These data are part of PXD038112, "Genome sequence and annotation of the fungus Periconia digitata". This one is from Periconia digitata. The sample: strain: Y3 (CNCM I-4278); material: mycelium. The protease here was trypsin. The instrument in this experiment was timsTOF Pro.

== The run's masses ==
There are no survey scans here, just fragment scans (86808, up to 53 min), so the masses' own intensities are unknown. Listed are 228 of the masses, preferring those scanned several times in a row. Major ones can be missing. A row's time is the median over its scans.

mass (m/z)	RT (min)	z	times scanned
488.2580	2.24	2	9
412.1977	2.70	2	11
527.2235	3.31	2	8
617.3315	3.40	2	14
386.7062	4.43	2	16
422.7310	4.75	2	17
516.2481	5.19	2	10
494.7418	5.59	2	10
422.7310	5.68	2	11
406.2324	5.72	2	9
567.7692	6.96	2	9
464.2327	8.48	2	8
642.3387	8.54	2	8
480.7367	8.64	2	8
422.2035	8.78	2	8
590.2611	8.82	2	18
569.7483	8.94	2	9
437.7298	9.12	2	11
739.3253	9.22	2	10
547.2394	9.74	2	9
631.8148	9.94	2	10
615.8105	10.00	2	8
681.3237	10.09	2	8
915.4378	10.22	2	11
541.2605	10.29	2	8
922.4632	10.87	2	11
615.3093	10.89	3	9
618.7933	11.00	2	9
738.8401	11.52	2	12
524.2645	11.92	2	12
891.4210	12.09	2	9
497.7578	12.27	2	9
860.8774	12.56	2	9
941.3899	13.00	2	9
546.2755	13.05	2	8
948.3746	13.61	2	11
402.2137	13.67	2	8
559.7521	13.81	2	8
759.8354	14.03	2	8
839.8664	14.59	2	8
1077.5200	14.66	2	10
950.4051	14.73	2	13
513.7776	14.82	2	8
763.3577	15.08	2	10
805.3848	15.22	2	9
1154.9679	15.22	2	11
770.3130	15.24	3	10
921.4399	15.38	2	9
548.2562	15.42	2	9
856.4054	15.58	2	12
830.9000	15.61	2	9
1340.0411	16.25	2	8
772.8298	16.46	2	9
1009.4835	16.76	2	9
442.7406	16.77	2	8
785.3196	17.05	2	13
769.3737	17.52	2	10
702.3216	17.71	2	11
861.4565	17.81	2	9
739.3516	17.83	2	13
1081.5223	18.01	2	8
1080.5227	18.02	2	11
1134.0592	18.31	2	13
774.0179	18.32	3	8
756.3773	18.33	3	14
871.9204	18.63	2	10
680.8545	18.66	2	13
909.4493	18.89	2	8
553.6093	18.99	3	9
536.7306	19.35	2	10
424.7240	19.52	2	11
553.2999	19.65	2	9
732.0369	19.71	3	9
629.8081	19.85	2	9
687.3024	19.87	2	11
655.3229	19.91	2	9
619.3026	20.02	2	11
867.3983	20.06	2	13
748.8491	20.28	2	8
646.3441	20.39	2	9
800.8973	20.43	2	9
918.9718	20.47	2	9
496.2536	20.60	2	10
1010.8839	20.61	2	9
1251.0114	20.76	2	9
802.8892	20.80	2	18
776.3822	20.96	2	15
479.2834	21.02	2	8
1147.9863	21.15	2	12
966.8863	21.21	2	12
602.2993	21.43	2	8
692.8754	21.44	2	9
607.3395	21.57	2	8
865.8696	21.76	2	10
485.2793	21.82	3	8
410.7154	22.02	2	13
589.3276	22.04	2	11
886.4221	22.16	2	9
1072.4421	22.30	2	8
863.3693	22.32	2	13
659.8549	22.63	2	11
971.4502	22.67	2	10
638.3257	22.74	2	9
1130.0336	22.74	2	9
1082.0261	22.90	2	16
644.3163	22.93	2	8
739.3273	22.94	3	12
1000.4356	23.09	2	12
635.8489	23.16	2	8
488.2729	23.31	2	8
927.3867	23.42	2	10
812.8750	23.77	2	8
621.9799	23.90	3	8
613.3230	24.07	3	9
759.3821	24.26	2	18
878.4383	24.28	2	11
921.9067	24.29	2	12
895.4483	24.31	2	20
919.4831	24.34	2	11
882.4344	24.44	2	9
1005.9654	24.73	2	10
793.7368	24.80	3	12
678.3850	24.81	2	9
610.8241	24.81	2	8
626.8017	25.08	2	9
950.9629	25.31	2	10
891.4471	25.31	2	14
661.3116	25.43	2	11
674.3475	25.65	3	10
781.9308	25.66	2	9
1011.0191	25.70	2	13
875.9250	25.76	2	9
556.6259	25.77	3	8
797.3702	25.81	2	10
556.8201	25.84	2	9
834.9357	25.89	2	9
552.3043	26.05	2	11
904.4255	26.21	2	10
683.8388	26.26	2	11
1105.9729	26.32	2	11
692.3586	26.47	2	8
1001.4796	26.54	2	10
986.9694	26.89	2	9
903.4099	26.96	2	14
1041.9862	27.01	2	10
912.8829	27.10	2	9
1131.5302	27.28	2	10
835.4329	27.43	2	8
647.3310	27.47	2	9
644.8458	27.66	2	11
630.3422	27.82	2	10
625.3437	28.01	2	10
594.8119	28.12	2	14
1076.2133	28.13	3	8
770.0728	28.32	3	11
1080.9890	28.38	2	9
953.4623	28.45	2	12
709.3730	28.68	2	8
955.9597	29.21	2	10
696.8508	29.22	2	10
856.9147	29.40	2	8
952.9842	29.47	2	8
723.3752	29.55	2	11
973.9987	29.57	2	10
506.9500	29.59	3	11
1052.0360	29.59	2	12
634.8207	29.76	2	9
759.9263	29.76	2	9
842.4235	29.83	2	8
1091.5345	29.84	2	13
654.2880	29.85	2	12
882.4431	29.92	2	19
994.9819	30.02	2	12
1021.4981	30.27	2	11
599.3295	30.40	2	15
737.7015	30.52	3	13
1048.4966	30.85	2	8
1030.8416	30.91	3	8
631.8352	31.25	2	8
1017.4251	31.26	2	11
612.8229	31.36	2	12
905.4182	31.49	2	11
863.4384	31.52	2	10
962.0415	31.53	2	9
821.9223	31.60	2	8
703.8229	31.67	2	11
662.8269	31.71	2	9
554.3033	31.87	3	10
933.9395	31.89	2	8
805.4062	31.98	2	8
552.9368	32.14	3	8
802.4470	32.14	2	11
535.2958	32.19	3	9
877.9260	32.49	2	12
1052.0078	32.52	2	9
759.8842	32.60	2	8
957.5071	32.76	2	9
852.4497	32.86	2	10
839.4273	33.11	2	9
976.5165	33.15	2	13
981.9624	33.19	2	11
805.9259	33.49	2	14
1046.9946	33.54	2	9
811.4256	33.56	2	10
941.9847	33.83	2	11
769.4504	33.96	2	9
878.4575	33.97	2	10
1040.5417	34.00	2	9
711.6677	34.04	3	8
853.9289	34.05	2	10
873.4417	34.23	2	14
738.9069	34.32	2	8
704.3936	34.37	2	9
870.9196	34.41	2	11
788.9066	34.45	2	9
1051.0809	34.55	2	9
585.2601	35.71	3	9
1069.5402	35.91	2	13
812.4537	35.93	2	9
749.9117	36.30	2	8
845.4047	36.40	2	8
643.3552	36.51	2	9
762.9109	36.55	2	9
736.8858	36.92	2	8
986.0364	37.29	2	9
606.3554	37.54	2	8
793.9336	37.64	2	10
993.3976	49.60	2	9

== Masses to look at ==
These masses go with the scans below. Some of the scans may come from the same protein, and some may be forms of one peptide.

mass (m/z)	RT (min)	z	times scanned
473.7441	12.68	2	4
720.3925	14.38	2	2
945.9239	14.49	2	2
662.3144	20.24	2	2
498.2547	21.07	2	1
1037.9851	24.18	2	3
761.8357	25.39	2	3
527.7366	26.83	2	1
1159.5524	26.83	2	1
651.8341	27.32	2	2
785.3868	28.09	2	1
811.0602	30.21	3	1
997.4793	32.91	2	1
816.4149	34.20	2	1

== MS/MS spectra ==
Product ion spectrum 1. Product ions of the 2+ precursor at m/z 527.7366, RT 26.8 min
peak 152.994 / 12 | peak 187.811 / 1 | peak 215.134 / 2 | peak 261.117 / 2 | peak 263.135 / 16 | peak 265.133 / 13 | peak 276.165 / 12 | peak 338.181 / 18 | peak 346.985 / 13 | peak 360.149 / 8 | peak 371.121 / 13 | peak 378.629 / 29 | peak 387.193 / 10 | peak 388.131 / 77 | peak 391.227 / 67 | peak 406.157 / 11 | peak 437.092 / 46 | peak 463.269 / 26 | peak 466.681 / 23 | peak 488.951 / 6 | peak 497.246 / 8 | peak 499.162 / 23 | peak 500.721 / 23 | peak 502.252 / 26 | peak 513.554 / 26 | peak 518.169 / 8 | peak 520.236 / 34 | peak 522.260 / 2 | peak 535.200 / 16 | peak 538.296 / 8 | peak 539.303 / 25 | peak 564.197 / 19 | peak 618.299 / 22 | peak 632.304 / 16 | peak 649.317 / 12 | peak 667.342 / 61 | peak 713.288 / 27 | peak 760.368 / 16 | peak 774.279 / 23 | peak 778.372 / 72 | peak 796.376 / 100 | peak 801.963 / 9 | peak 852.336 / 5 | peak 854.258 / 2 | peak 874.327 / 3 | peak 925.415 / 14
First choice: EEEEFKPF
Match probability: 0.99
Protein: Protein RER1 (PDIGIT_LOCUS13480, A0A9W4UQJ9)
Marked peaks: 796.376 y6; 388.131 b3; 778.372 y6-18; 391.227 y3; 667.342 y5; 499.162 b4-18; 263.135 y2; 925.415 y7; 649.317 y5-18; 276.165 FK internal; 406.157 EEF internal; 538.296 y4

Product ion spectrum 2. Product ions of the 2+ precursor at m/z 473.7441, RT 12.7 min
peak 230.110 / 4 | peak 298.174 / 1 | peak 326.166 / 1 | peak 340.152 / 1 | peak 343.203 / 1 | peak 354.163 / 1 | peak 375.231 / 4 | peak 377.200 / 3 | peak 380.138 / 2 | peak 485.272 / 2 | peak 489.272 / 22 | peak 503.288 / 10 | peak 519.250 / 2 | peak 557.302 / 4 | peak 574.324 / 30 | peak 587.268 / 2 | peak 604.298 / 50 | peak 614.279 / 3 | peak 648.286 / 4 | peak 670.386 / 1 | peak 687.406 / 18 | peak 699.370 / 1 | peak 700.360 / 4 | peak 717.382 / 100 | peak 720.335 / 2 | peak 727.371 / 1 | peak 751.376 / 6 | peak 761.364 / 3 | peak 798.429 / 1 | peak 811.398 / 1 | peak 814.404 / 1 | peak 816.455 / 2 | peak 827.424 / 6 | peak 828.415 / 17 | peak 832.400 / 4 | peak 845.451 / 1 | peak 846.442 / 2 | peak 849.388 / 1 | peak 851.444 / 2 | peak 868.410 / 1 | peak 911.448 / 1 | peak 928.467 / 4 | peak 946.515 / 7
First choice: TQIDLSNR
Match probability: 0.99
Protein: Eukaryotic translation initiation factor 3 subunit F (PDIGIT_LOCUS11148, A0A9W4UKT9)
Marked peaks: 717.382 y6; 604.298 y5; 489.272 y4; 828.415 y7-17; 827.424 y7-18; 230.110 b2; 700.360 y6-17; 587.268 y5-17; 699.370 y6-18; 326.166 b3-17; 845.451 y7

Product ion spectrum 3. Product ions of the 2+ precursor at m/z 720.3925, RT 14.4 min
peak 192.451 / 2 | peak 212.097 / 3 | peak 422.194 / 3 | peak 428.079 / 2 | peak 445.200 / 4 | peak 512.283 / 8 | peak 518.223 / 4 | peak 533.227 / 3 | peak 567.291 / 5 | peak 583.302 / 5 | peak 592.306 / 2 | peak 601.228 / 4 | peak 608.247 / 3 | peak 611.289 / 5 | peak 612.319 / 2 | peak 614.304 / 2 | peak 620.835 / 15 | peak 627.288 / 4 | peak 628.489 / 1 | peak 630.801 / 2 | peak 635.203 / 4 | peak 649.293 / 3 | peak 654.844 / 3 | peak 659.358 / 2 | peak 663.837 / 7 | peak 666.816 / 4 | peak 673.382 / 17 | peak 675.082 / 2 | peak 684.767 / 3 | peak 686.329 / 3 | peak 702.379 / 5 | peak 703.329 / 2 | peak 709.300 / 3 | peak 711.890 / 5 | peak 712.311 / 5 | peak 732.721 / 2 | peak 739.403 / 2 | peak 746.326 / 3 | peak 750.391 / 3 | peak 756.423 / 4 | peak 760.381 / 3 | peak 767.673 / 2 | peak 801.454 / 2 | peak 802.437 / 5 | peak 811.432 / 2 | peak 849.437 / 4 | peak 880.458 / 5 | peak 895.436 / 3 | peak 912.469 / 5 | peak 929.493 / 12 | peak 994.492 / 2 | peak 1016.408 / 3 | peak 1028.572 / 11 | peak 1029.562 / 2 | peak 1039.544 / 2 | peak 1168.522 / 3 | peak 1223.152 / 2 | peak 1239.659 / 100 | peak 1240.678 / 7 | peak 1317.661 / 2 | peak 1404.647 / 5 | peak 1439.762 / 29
First choice: ISPNVQQPQTTVK
Match probability: 0.85
Protein: non-specific serine/threonine protein kinase (PDIGIT_LOCUS209, A0A9W4U1L5)
Marked peaks: 1239.659 y11; 673.382 y6; 929.493 y8; 1028.572 y9; 663.837 y12^2; 711.890 parent-17^2; 912.469 y8-17; 750.391 b7-17; 654.844 y12-18^2; 801.454 y7

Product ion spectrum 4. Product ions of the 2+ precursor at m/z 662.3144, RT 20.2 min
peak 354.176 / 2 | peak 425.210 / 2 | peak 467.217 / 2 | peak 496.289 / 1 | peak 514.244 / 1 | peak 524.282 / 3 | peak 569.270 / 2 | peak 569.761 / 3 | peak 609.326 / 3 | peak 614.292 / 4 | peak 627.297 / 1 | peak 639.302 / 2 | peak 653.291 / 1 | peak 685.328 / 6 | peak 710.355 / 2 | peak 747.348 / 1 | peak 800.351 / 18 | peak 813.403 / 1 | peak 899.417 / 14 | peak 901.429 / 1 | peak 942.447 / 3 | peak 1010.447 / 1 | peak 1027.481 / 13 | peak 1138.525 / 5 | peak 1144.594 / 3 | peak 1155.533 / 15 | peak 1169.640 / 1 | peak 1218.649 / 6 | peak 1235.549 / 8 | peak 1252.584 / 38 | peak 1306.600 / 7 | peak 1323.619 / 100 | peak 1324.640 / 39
First choice: APQQVDAFYER
Match probability: 0.99
Protein: Adenylosuccinate lyase (PDIGIT_LOCUS11419, A0A9W4UNV8)
Marked peaks: 1323.619 parent; 1252.584 y10; 800.351 y6; 1155.533 y9; 899.417 y7; 1027.481 y8; 1235.549 y10-17; 685.328 y5; 1138.525 y9-17; 614.292 y4; 569.761 y9-17^2; 524.282 b5; 467.217 y3; 569.270 y9-18^2; 639.302 b6; 710.355 b7; 354.176 PQQ internal; 425.210 b4; 1010.447 y8-17; 514.244 y8^2

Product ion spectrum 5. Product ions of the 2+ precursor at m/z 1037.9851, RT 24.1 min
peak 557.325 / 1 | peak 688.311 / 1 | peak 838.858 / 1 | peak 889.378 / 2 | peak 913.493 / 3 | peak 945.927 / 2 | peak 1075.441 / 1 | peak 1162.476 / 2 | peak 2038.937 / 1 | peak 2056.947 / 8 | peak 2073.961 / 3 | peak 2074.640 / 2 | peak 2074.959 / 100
First choice: ALTLGTGDALSGEGGSGGGNNNR
Match probability: 0.90
Protein: Eukaryotic translation initiation factor 3 subunit F (PDIGIT_LOCUS11148, A0A9W4UKT9)
Marked peaks: 2074.959 parent; 913.493 b10; 1162.476 y13; 889.378 y10; 945.927 y21^2; 1075.441 y12; 688.311 y7; 838.858 y19^2; 557.325 b6

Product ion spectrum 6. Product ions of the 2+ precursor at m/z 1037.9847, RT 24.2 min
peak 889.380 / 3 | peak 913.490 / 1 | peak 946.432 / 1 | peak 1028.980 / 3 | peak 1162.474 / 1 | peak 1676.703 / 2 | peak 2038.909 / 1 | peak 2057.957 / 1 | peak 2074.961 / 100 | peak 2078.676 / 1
Same precursor as scan 5 and at about the same time. The peaks in common include scan 5's b10, y10 and y13.
First choice: ALTLGTGDALSGEGGSGGGNNNR
Match probability: 0.60
Protein: Eukaryotic translation initiation factor 3 subunit F (PDIGIT_LOCUS11148, A0A9W4UKT9), if the peptide is right
Marked peaks: 1028.980 parent-18^2; 889.380 y10; 1676.703 y19; 1162.474 y13; 913.490 b10

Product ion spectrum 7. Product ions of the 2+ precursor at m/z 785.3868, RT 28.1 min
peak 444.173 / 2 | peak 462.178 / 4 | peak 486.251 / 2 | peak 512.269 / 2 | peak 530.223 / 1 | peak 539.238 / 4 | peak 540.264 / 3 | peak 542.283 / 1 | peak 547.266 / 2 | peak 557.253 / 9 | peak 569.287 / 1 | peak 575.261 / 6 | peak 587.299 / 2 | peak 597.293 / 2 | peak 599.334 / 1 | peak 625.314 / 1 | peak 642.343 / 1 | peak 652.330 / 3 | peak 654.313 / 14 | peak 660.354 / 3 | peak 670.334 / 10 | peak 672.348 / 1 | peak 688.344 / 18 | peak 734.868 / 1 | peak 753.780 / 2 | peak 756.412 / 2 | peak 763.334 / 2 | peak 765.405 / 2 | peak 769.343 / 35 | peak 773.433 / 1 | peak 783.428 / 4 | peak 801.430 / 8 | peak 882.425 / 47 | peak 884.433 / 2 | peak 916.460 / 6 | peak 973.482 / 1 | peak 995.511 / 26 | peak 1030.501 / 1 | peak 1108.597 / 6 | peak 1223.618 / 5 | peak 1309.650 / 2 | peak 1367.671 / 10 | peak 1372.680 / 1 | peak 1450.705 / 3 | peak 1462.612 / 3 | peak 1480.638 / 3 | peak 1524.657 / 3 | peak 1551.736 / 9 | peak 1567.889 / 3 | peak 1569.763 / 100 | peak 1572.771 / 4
First choice: WYQPIIDPTDKHG
Match probability: 0.85
Protein: FAD-binding PCMH-type domain-containing protein (PDIGIT_LOCUS12290, A0A9W4UM11)
Marked peaks: 1569.763 parent; 882.425 y8; 769.343 y7; 995.511 y9; 688.344 b5; 654.313 y6; 670.334 b5-18; 557.253 b4-18; 801.430 b6; 916.460 b7; 575.261 b4; 783.428 b6-18; 547.266 a4; 773.433 a6

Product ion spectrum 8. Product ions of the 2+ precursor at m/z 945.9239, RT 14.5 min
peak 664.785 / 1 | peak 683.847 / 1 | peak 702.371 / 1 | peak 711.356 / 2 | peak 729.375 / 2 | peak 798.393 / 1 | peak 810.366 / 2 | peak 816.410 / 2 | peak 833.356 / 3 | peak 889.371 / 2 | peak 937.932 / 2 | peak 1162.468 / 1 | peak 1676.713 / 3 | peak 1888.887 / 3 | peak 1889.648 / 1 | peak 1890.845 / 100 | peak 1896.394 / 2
Against scan 5, this peptide measures about 184.12 Da lighter. The peaks in common include that scan's y10 and y13. Moved by the same mass: scan 5's b10 to 729.375 (b8 here).
First choice: TLGTGDALSGEGGSGGGNNNR
Match probability: 0.90
Protein: Eukaryotic translation initiation factor 3 subunit F (PDIGIT_LOCUS11148, A0A9W4UKT9)
Marked peaks: 1890.845 parent; 1676.713 y19; 810.366 y18^2; 889.371 y10; 816.410 b9; 729.375 b8; 711.356 b8-18; 798.393 b9-18; 1162.468 y13

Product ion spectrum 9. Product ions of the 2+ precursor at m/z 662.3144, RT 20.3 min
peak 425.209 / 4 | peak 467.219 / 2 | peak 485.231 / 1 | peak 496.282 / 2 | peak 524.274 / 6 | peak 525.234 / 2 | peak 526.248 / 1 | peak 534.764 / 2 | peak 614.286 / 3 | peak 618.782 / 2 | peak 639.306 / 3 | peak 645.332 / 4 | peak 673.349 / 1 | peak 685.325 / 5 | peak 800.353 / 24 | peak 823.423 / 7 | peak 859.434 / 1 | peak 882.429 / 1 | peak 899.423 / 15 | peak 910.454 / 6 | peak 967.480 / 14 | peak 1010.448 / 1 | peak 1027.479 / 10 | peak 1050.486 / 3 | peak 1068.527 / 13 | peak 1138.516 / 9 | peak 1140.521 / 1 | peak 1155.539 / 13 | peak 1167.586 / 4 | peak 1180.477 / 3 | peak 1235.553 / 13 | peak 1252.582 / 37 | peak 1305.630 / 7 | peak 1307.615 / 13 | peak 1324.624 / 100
Same precursor as scan 4 and at about the same time. Recurring here: scan 4's y3, y4, y5, y6, y7, y8, y9 and y10.
First choice: APQQVDAFYER
Match probability: 0.99
Protein: Adenylosuccinate lyase (PDIGIT_LOCUS11419, A0A9W4UNV8)
Marked peaks: 1252.582 y10; 800.353 y6; 899.423 y7; 1235.553 y10-17; 1155.539 y9; 1027.479 y8; 1138.516 y9-17; 524.274 b5; 685.325 y5; 425.209 b4; 614.286 y4; 639.306 b6; 496.282 a5; 467.219 y3; 1010.448 y8-17

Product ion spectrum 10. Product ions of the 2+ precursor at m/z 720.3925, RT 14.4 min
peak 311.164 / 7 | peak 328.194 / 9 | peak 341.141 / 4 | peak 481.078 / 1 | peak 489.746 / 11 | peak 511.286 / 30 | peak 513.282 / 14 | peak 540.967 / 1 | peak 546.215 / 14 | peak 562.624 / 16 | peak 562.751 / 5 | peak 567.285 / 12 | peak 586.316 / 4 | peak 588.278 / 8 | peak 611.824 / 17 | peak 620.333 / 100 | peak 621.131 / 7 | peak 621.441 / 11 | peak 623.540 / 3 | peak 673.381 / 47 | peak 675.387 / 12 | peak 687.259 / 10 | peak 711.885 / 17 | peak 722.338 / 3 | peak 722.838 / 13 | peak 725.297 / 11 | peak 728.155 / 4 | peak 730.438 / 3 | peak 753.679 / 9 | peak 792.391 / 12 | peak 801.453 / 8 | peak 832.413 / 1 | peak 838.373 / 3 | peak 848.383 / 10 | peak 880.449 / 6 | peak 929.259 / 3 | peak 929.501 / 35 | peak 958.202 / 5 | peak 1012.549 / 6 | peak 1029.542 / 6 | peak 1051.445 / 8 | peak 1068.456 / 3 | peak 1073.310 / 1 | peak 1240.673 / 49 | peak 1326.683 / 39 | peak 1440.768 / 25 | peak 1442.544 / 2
The same precursor as scan 3 and at about the same time. The peaks in common include scan 3's y6, y7 and y8.
First choice: ISPNVQQPQTTVK
Match probability: 0.55
Protein: non-specific serine/threonine protein kinase (PDIGIT_LOCUS209, A0A9W4U1L5), if the peptide is right
Marked peaks: 620.333 y11^2; 673.381 y6; 1326.683 y12; 929.501 y8; 511.286 b5; 711.885 parent-17^2; 611.824 y11-17^2; 567.285 PNVQQ internal; 328.194 y6-18^2; 801.453 y7

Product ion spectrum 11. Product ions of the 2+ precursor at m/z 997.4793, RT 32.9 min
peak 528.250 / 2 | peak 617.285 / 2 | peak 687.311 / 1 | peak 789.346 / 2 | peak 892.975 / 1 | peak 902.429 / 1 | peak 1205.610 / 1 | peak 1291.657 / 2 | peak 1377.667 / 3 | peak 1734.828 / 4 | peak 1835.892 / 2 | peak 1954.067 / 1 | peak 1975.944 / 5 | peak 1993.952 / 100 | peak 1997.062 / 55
First choice: GTTGTQASFLQIFDGDHAK
Match probability: 0.90
Protein: Adenylosuccinate lyase (PDIGIT_LOCUS11419, A0A9W4UNV8)
Marked peaks: 1993.952 parent; 1734.828 y16; 1377.667 y12; 789.346 y7; 1835.892 y17; 617.285 b7; 1205.610 b12; 902.429 y8

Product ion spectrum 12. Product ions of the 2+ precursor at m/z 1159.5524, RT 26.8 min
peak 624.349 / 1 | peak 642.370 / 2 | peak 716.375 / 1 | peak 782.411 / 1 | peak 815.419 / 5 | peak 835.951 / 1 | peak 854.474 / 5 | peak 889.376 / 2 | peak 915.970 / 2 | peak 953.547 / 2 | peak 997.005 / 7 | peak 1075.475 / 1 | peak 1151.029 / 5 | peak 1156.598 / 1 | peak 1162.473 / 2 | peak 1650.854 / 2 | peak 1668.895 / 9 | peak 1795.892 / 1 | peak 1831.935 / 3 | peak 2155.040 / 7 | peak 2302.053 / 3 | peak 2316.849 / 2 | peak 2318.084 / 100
First choice: ATAALTLGTGDALSGEGGSGGGNNNR
Match probability: 0.55
Protein: Eukaryotic translation initiation factor 3 subunit F (PDIGIT_LOCUS11148, A0A9W4UKT9), if the peptide is right
Marked peaks: 2318.084 parent; 1151.029 parent-17^2; 642.370 b7; 1162.473 y13; 889.376 y10; 1156.598 b13

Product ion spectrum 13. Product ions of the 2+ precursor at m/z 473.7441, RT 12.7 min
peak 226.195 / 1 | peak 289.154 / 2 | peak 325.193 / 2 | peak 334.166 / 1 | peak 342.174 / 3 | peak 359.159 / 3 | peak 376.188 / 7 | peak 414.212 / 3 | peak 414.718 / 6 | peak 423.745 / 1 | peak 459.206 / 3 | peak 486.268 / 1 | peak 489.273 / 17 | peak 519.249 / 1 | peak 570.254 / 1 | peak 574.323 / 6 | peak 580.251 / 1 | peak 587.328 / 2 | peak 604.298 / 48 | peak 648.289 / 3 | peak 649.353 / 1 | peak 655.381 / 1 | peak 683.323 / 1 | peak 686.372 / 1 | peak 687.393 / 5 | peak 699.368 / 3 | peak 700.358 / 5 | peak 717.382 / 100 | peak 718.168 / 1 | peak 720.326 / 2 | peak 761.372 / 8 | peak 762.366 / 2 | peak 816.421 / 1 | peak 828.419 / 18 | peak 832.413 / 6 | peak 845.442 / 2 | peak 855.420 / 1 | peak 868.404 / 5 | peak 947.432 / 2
The same precursor as scan 2 and at about the same time. The peaks in common include scan 2's y4, y5, y6 and y7.
First choice: TQIDLSNR
Match probability: 0.99
Protein: Eukaryotic translation initiation factor 3 subunit F (PDIGIT_LOCUS11148, A0A9W4UKT9)
Marked peaks: 717.382 y6; 604.298 y5; 828.419 y7-17; 489.273 y4; 376.188 y3; 700.358 y6-17; 699.368 y6-18; 845.442 y7

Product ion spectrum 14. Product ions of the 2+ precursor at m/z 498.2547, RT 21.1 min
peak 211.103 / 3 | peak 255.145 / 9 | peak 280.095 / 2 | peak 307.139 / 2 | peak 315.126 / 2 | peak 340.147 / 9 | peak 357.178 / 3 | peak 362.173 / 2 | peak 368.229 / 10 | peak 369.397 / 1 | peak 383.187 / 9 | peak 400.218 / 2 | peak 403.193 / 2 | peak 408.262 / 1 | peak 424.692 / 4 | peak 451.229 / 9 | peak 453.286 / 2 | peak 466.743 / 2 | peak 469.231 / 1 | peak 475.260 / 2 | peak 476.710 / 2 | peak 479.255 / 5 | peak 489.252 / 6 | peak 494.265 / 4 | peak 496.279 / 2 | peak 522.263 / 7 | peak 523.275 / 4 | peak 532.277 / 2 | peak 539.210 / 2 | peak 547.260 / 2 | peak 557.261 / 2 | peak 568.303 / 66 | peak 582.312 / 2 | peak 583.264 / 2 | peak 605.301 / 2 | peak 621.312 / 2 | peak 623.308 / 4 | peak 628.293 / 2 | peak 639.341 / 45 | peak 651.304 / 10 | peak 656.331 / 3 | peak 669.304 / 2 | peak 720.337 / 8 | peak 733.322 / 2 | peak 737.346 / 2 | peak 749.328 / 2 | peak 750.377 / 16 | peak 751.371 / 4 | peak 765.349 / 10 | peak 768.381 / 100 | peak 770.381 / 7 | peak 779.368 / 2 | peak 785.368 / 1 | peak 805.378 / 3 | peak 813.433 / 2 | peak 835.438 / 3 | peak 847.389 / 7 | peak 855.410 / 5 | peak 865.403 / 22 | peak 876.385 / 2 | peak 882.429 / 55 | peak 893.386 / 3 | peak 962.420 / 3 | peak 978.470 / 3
First choice: LNEAAELHV
Match probability: 0.99
Protein: Adenylosuccinate lyase (PDIGIT_LOCUS11419, A0A9W4UNV8)
Marked peaks: 768.381 y7; 568.303 y5; 882.429 y8; 639.341 y6; 865.403 y8-17; 750.377 y7-18; 368.229 y3; 340.147 b3-17; 255.145 y2; 451.229 AELH internal; 489.252 parent-18^2; 479.255 y4-18; 357.178 b3; 628.293 b6

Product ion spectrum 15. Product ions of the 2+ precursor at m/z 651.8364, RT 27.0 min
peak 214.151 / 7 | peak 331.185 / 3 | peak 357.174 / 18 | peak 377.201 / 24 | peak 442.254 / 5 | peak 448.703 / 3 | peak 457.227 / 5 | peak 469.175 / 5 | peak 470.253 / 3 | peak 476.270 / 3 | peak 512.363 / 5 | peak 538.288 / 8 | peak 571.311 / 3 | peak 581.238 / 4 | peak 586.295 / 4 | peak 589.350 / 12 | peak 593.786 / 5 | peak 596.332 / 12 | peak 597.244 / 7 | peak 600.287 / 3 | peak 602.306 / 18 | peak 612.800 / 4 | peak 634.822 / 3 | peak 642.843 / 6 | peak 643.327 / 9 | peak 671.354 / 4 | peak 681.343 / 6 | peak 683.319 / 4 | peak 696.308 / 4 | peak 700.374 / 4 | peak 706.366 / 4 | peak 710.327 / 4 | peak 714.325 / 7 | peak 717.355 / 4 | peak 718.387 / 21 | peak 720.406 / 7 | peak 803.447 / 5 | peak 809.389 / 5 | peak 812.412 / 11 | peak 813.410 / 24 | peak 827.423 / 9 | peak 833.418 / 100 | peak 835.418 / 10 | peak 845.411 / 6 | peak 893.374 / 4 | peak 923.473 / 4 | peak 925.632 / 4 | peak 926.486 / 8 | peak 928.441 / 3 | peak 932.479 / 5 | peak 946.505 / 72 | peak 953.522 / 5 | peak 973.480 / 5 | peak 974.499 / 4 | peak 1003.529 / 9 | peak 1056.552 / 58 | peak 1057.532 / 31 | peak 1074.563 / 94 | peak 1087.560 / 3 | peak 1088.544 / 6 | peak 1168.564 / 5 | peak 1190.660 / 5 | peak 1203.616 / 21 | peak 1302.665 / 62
First choice: VEQLDELVTEK
Match probability: 0.99
Protein: Adenylosuccinate lyase (PDIGIT_LOCUS11419, A0A9W4UNV8)
Marked peaks: 833.418 y7; 1074.563 y9; 946.505 y8; 1302.665 parent; 1056.552 y9-18; 1057.532 y9-17; 377.201 y3; 718.387 y6; 1203.616 y10; 357.174 b3; 602.306 y10^2; 589.350 y5; 643.327 parent-17^2; 827.423 b7; 926.486 b8; 714.325 b6; 642.843 parent-18^2; 457.227 DELV internal; 809.389 b7-18; 593.786 y10-17^2; 700.374 y6-18; 696.308 b6-18; 476.270 y4; 470.253 b4

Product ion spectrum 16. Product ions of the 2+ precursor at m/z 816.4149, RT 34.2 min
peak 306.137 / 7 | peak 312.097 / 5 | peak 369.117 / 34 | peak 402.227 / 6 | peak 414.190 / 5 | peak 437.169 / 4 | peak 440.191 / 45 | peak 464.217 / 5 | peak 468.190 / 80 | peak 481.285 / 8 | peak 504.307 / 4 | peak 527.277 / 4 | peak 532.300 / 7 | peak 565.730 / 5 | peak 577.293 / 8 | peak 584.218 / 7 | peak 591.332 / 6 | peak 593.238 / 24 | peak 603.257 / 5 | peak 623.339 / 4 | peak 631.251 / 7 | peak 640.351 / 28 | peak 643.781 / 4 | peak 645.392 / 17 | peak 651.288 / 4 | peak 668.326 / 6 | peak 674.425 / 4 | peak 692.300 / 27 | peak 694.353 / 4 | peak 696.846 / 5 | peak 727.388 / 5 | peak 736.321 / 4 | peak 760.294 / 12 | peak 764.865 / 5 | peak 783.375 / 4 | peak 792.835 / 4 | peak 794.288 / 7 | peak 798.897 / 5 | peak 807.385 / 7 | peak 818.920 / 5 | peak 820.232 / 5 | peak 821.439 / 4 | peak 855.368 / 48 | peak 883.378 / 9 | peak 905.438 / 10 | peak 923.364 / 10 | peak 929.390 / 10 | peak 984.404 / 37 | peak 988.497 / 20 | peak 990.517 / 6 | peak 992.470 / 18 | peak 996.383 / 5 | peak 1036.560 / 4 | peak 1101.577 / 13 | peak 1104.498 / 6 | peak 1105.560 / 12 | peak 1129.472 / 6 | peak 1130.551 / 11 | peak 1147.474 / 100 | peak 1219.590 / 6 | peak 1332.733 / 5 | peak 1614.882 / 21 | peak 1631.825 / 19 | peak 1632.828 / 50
First choice: ELGLNISDEAIAQMK
Match probability: 0.55
Protein: Adenylosuccinate lyase (PDIGIT_LOCUS11419, A0A9W4UNV8), if the peptide is right
Marked peaks: 1631.825 parent; 992.470 y9; 1105.560 y10; 905.438 y8; 1219.590 y11; 727.388 b7; 527.277 b5; 623.339 b6-17

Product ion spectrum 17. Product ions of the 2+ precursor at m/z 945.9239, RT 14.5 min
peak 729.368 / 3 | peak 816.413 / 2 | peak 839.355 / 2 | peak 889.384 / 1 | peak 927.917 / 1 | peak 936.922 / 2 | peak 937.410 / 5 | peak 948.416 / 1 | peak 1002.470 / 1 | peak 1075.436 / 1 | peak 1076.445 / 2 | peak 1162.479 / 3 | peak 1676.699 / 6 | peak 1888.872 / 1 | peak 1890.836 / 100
Same precursor as scan 8 and at about the same time. The peaks in common include scan 8's b8, b9, y10, y13 and y19.
First choice: TLGTGDALSGEGGSGGGNNNR
Match probability: 0.60
Protein: Eukaryotic translation initiation factor 3 subunit F (PDIGIT_LOCUS11148, A0A9W4UKT9), if the peptide is right
Marked peaks: 1890.836 parent; 1676.699 y19; 937.410 parent-17^2; 729.368 b8; 1162.479 y13; 816.413 b9; 936.922 parent-18^2; 1002.470 b11; 889.384 y10; 1075.436 y12

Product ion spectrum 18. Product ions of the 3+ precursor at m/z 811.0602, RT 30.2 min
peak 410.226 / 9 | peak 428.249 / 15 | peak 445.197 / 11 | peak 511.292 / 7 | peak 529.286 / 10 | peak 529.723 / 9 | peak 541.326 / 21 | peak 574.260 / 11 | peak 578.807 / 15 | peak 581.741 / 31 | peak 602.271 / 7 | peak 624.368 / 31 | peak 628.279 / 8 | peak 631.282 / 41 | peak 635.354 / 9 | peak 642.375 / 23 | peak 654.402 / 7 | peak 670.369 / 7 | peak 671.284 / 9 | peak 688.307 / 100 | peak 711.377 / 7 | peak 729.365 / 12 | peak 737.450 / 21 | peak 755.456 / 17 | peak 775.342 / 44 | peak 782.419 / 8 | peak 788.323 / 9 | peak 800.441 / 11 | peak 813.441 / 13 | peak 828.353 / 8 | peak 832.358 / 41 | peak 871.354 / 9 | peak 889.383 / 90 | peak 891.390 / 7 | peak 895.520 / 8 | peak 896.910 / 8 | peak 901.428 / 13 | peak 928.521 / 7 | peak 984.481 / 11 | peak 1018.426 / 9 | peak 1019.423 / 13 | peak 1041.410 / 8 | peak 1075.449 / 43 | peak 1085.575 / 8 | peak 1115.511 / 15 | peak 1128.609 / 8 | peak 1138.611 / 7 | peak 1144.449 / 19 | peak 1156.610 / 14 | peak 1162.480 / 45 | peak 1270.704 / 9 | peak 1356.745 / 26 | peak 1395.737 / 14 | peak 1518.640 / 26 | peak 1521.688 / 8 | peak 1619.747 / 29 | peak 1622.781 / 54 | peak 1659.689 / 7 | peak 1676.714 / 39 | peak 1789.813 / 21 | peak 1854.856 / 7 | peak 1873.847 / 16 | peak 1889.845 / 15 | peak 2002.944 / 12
Against scan 5, the neutral mass is about 356.20 Da heavier. Recurring here: scan 5's y7, y10, y12 and y13.
First choice: LATAALTLGTGDALSGEGGSGGGNNNR
Match probability: 0.99
Protein: Eukaryotic translation initiation factor 3 subunit F (PDIGIT_LOCUS11148, A0A9W4UKT9)
Marked peaks: 688.307 y7; 889.383 y10; 1162.480 y13; 775.342 y8; 1075.449 y12; 631.282 y6; 832.358 y9; 1676.714 y19; 624.368 b7-18; 581.741 y13^2; 1356.745 b15; 1518.640 y17; 642.375 b7; 541.326 b6; 1789.813 y20; 737.450 b8-18; 1144.449 y13-18; 755.456 b8; 1873.847 y21-17; 428.249 b5; 1115.511 y25-17^2; 1156.610 b13; 1395.737 b16-18; 445.197 y10^2; 574.260 y5; 529.723 y12-17^2; 671.284 y7-17; 1018.426 y11; 871.354 y10-18; 1085.575 b12; 895.520 b10-18; 1138.611 b13-18; 1659.689 y19-17

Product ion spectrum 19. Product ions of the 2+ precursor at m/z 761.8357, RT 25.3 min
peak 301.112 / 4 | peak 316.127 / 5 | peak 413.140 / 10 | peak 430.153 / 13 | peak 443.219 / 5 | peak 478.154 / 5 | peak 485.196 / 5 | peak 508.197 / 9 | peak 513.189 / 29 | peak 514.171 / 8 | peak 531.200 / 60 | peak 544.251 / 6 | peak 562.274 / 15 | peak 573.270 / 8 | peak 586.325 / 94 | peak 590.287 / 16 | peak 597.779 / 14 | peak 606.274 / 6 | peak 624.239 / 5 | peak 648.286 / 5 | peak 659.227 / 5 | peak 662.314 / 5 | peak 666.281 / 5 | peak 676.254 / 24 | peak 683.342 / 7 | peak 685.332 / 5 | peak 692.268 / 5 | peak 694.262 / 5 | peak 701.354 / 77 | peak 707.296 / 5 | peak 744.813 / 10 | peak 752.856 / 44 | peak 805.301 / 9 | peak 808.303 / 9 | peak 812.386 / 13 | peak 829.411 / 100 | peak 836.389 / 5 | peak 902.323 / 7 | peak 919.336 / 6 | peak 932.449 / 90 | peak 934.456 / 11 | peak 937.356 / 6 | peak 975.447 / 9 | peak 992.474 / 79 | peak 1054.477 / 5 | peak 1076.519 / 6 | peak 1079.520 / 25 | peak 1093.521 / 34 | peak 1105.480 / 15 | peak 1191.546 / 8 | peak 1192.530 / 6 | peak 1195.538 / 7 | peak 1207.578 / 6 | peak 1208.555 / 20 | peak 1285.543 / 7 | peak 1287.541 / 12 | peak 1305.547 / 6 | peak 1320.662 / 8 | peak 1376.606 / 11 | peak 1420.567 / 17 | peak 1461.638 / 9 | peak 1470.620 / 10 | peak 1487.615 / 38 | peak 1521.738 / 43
First choice: (ac)-SANDTYQDPLNSR
Match probability: 0.99
Protein: Adenylosuccinate lyase (PDIGIT_LOCUS11419, A0A9W4UNV8)
Marked peaks: 829.411 y7; 586.325 y5; 992.474 y8; 701.354 y6; 531.200 b5; 1093.521 y9; 513.189 b5-18; 676.254 b6-18; 1208.555 y10; 812.386 y7-17; 430.153 b4; 1376.606 y12-17; 975.447 y8-17; 508.197 DTYQ internal; 805.301 b7-17; 514.171 b5-17; 683.342 y6-18; 937.356 b8; 919.336 b8-18; 1305.547 y11-17; 694.262 b6; 301.112 AND internal

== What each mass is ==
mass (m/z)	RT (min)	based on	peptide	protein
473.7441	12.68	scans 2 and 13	TQIDLSNR	Eukaryotic translation initiation factor 3 subunit F (A0A9W4UKT9)
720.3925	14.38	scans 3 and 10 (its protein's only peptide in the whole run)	ISPNVQQPQTTVK	non-specific serine/threonine protein kinase (A0A9W4U1L5) (rests on one peptide)
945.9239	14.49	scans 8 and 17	TLGTGDALSGEGGSGGGNNNR	Eukaryotic translation initiation factor 3 subunit F (A0A9W4UKT9)
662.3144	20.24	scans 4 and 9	APQQVDAFYER	Adenylosuccinate lyase (A0A9W4UNV8)
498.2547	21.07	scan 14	LNEAAELHV	Adenylosuccinate lyase (A0A9W4UNV8)
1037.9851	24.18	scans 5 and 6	ALTLGTGDALSGEGGSGGGNNNR	Eukaryotic translation initiation factor 3 subunit F (A0A9W4UKT9)
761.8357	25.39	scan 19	(ac)-SANDTYQDPLNSR	Adenylosuccinate lyase (A0A9W4UNV8)
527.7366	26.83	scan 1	EEEEFKPF	Protein RER1 (A0A9W4UQJ9)
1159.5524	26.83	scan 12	ATAALTLGTGDALSGEGGSGGGNNNR (uncertain)	Eukaryotic translation initiation factor 3 subunit F (A0A9W4UKT9), if the peptide is right
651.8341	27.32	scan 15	VEQLDELVTEK	Adenylosuccinate lyase (A0A9W4UNV8)
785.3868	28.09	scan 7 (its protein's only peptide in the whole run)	WYQPIIDPTDKHG	FAD-binding PCMH-type domain-containing protein (A0A9W4UM11) (rests on one peptide)
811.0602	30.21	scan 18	LATAALTLGTGDALSGEGGSGGGNNNR	Eukaryotic translation initiation factor 3 subunit F (A0A9W4UKT9)
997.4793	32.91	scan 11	GTTGTQASFLQIFDGDHAK	Adenylosuccinate lyase (A0A9W4UNV8)
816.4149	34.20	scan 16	ELGLNISDEAIAQMK (uncertain)	Adenylosuccinate lyase (A0A9W4UNV8), if the peptide is right

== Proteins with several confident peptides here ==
- Scans 2, 5, 8, 13 and 18: 4 peptides of Eukaryotic translation initiation factor 3 subunit F (PDIGIT_LOCUS11148, A0A9W4UKT9). These scans cover residues 339-373 of its 404 residues. Scans 6, 12 and 17 may belong here too.
- Scans 4, 9, 11, 14, 15 and 19: 5 peptides of Adenylosuccinate lyase (PDIGIT_LOCUS11419, A0A9W4UNV8). These scans cover residues 2-14, 196-225, 449-459 and 476-484 of its 484 residues. Scan 16 may belong here too.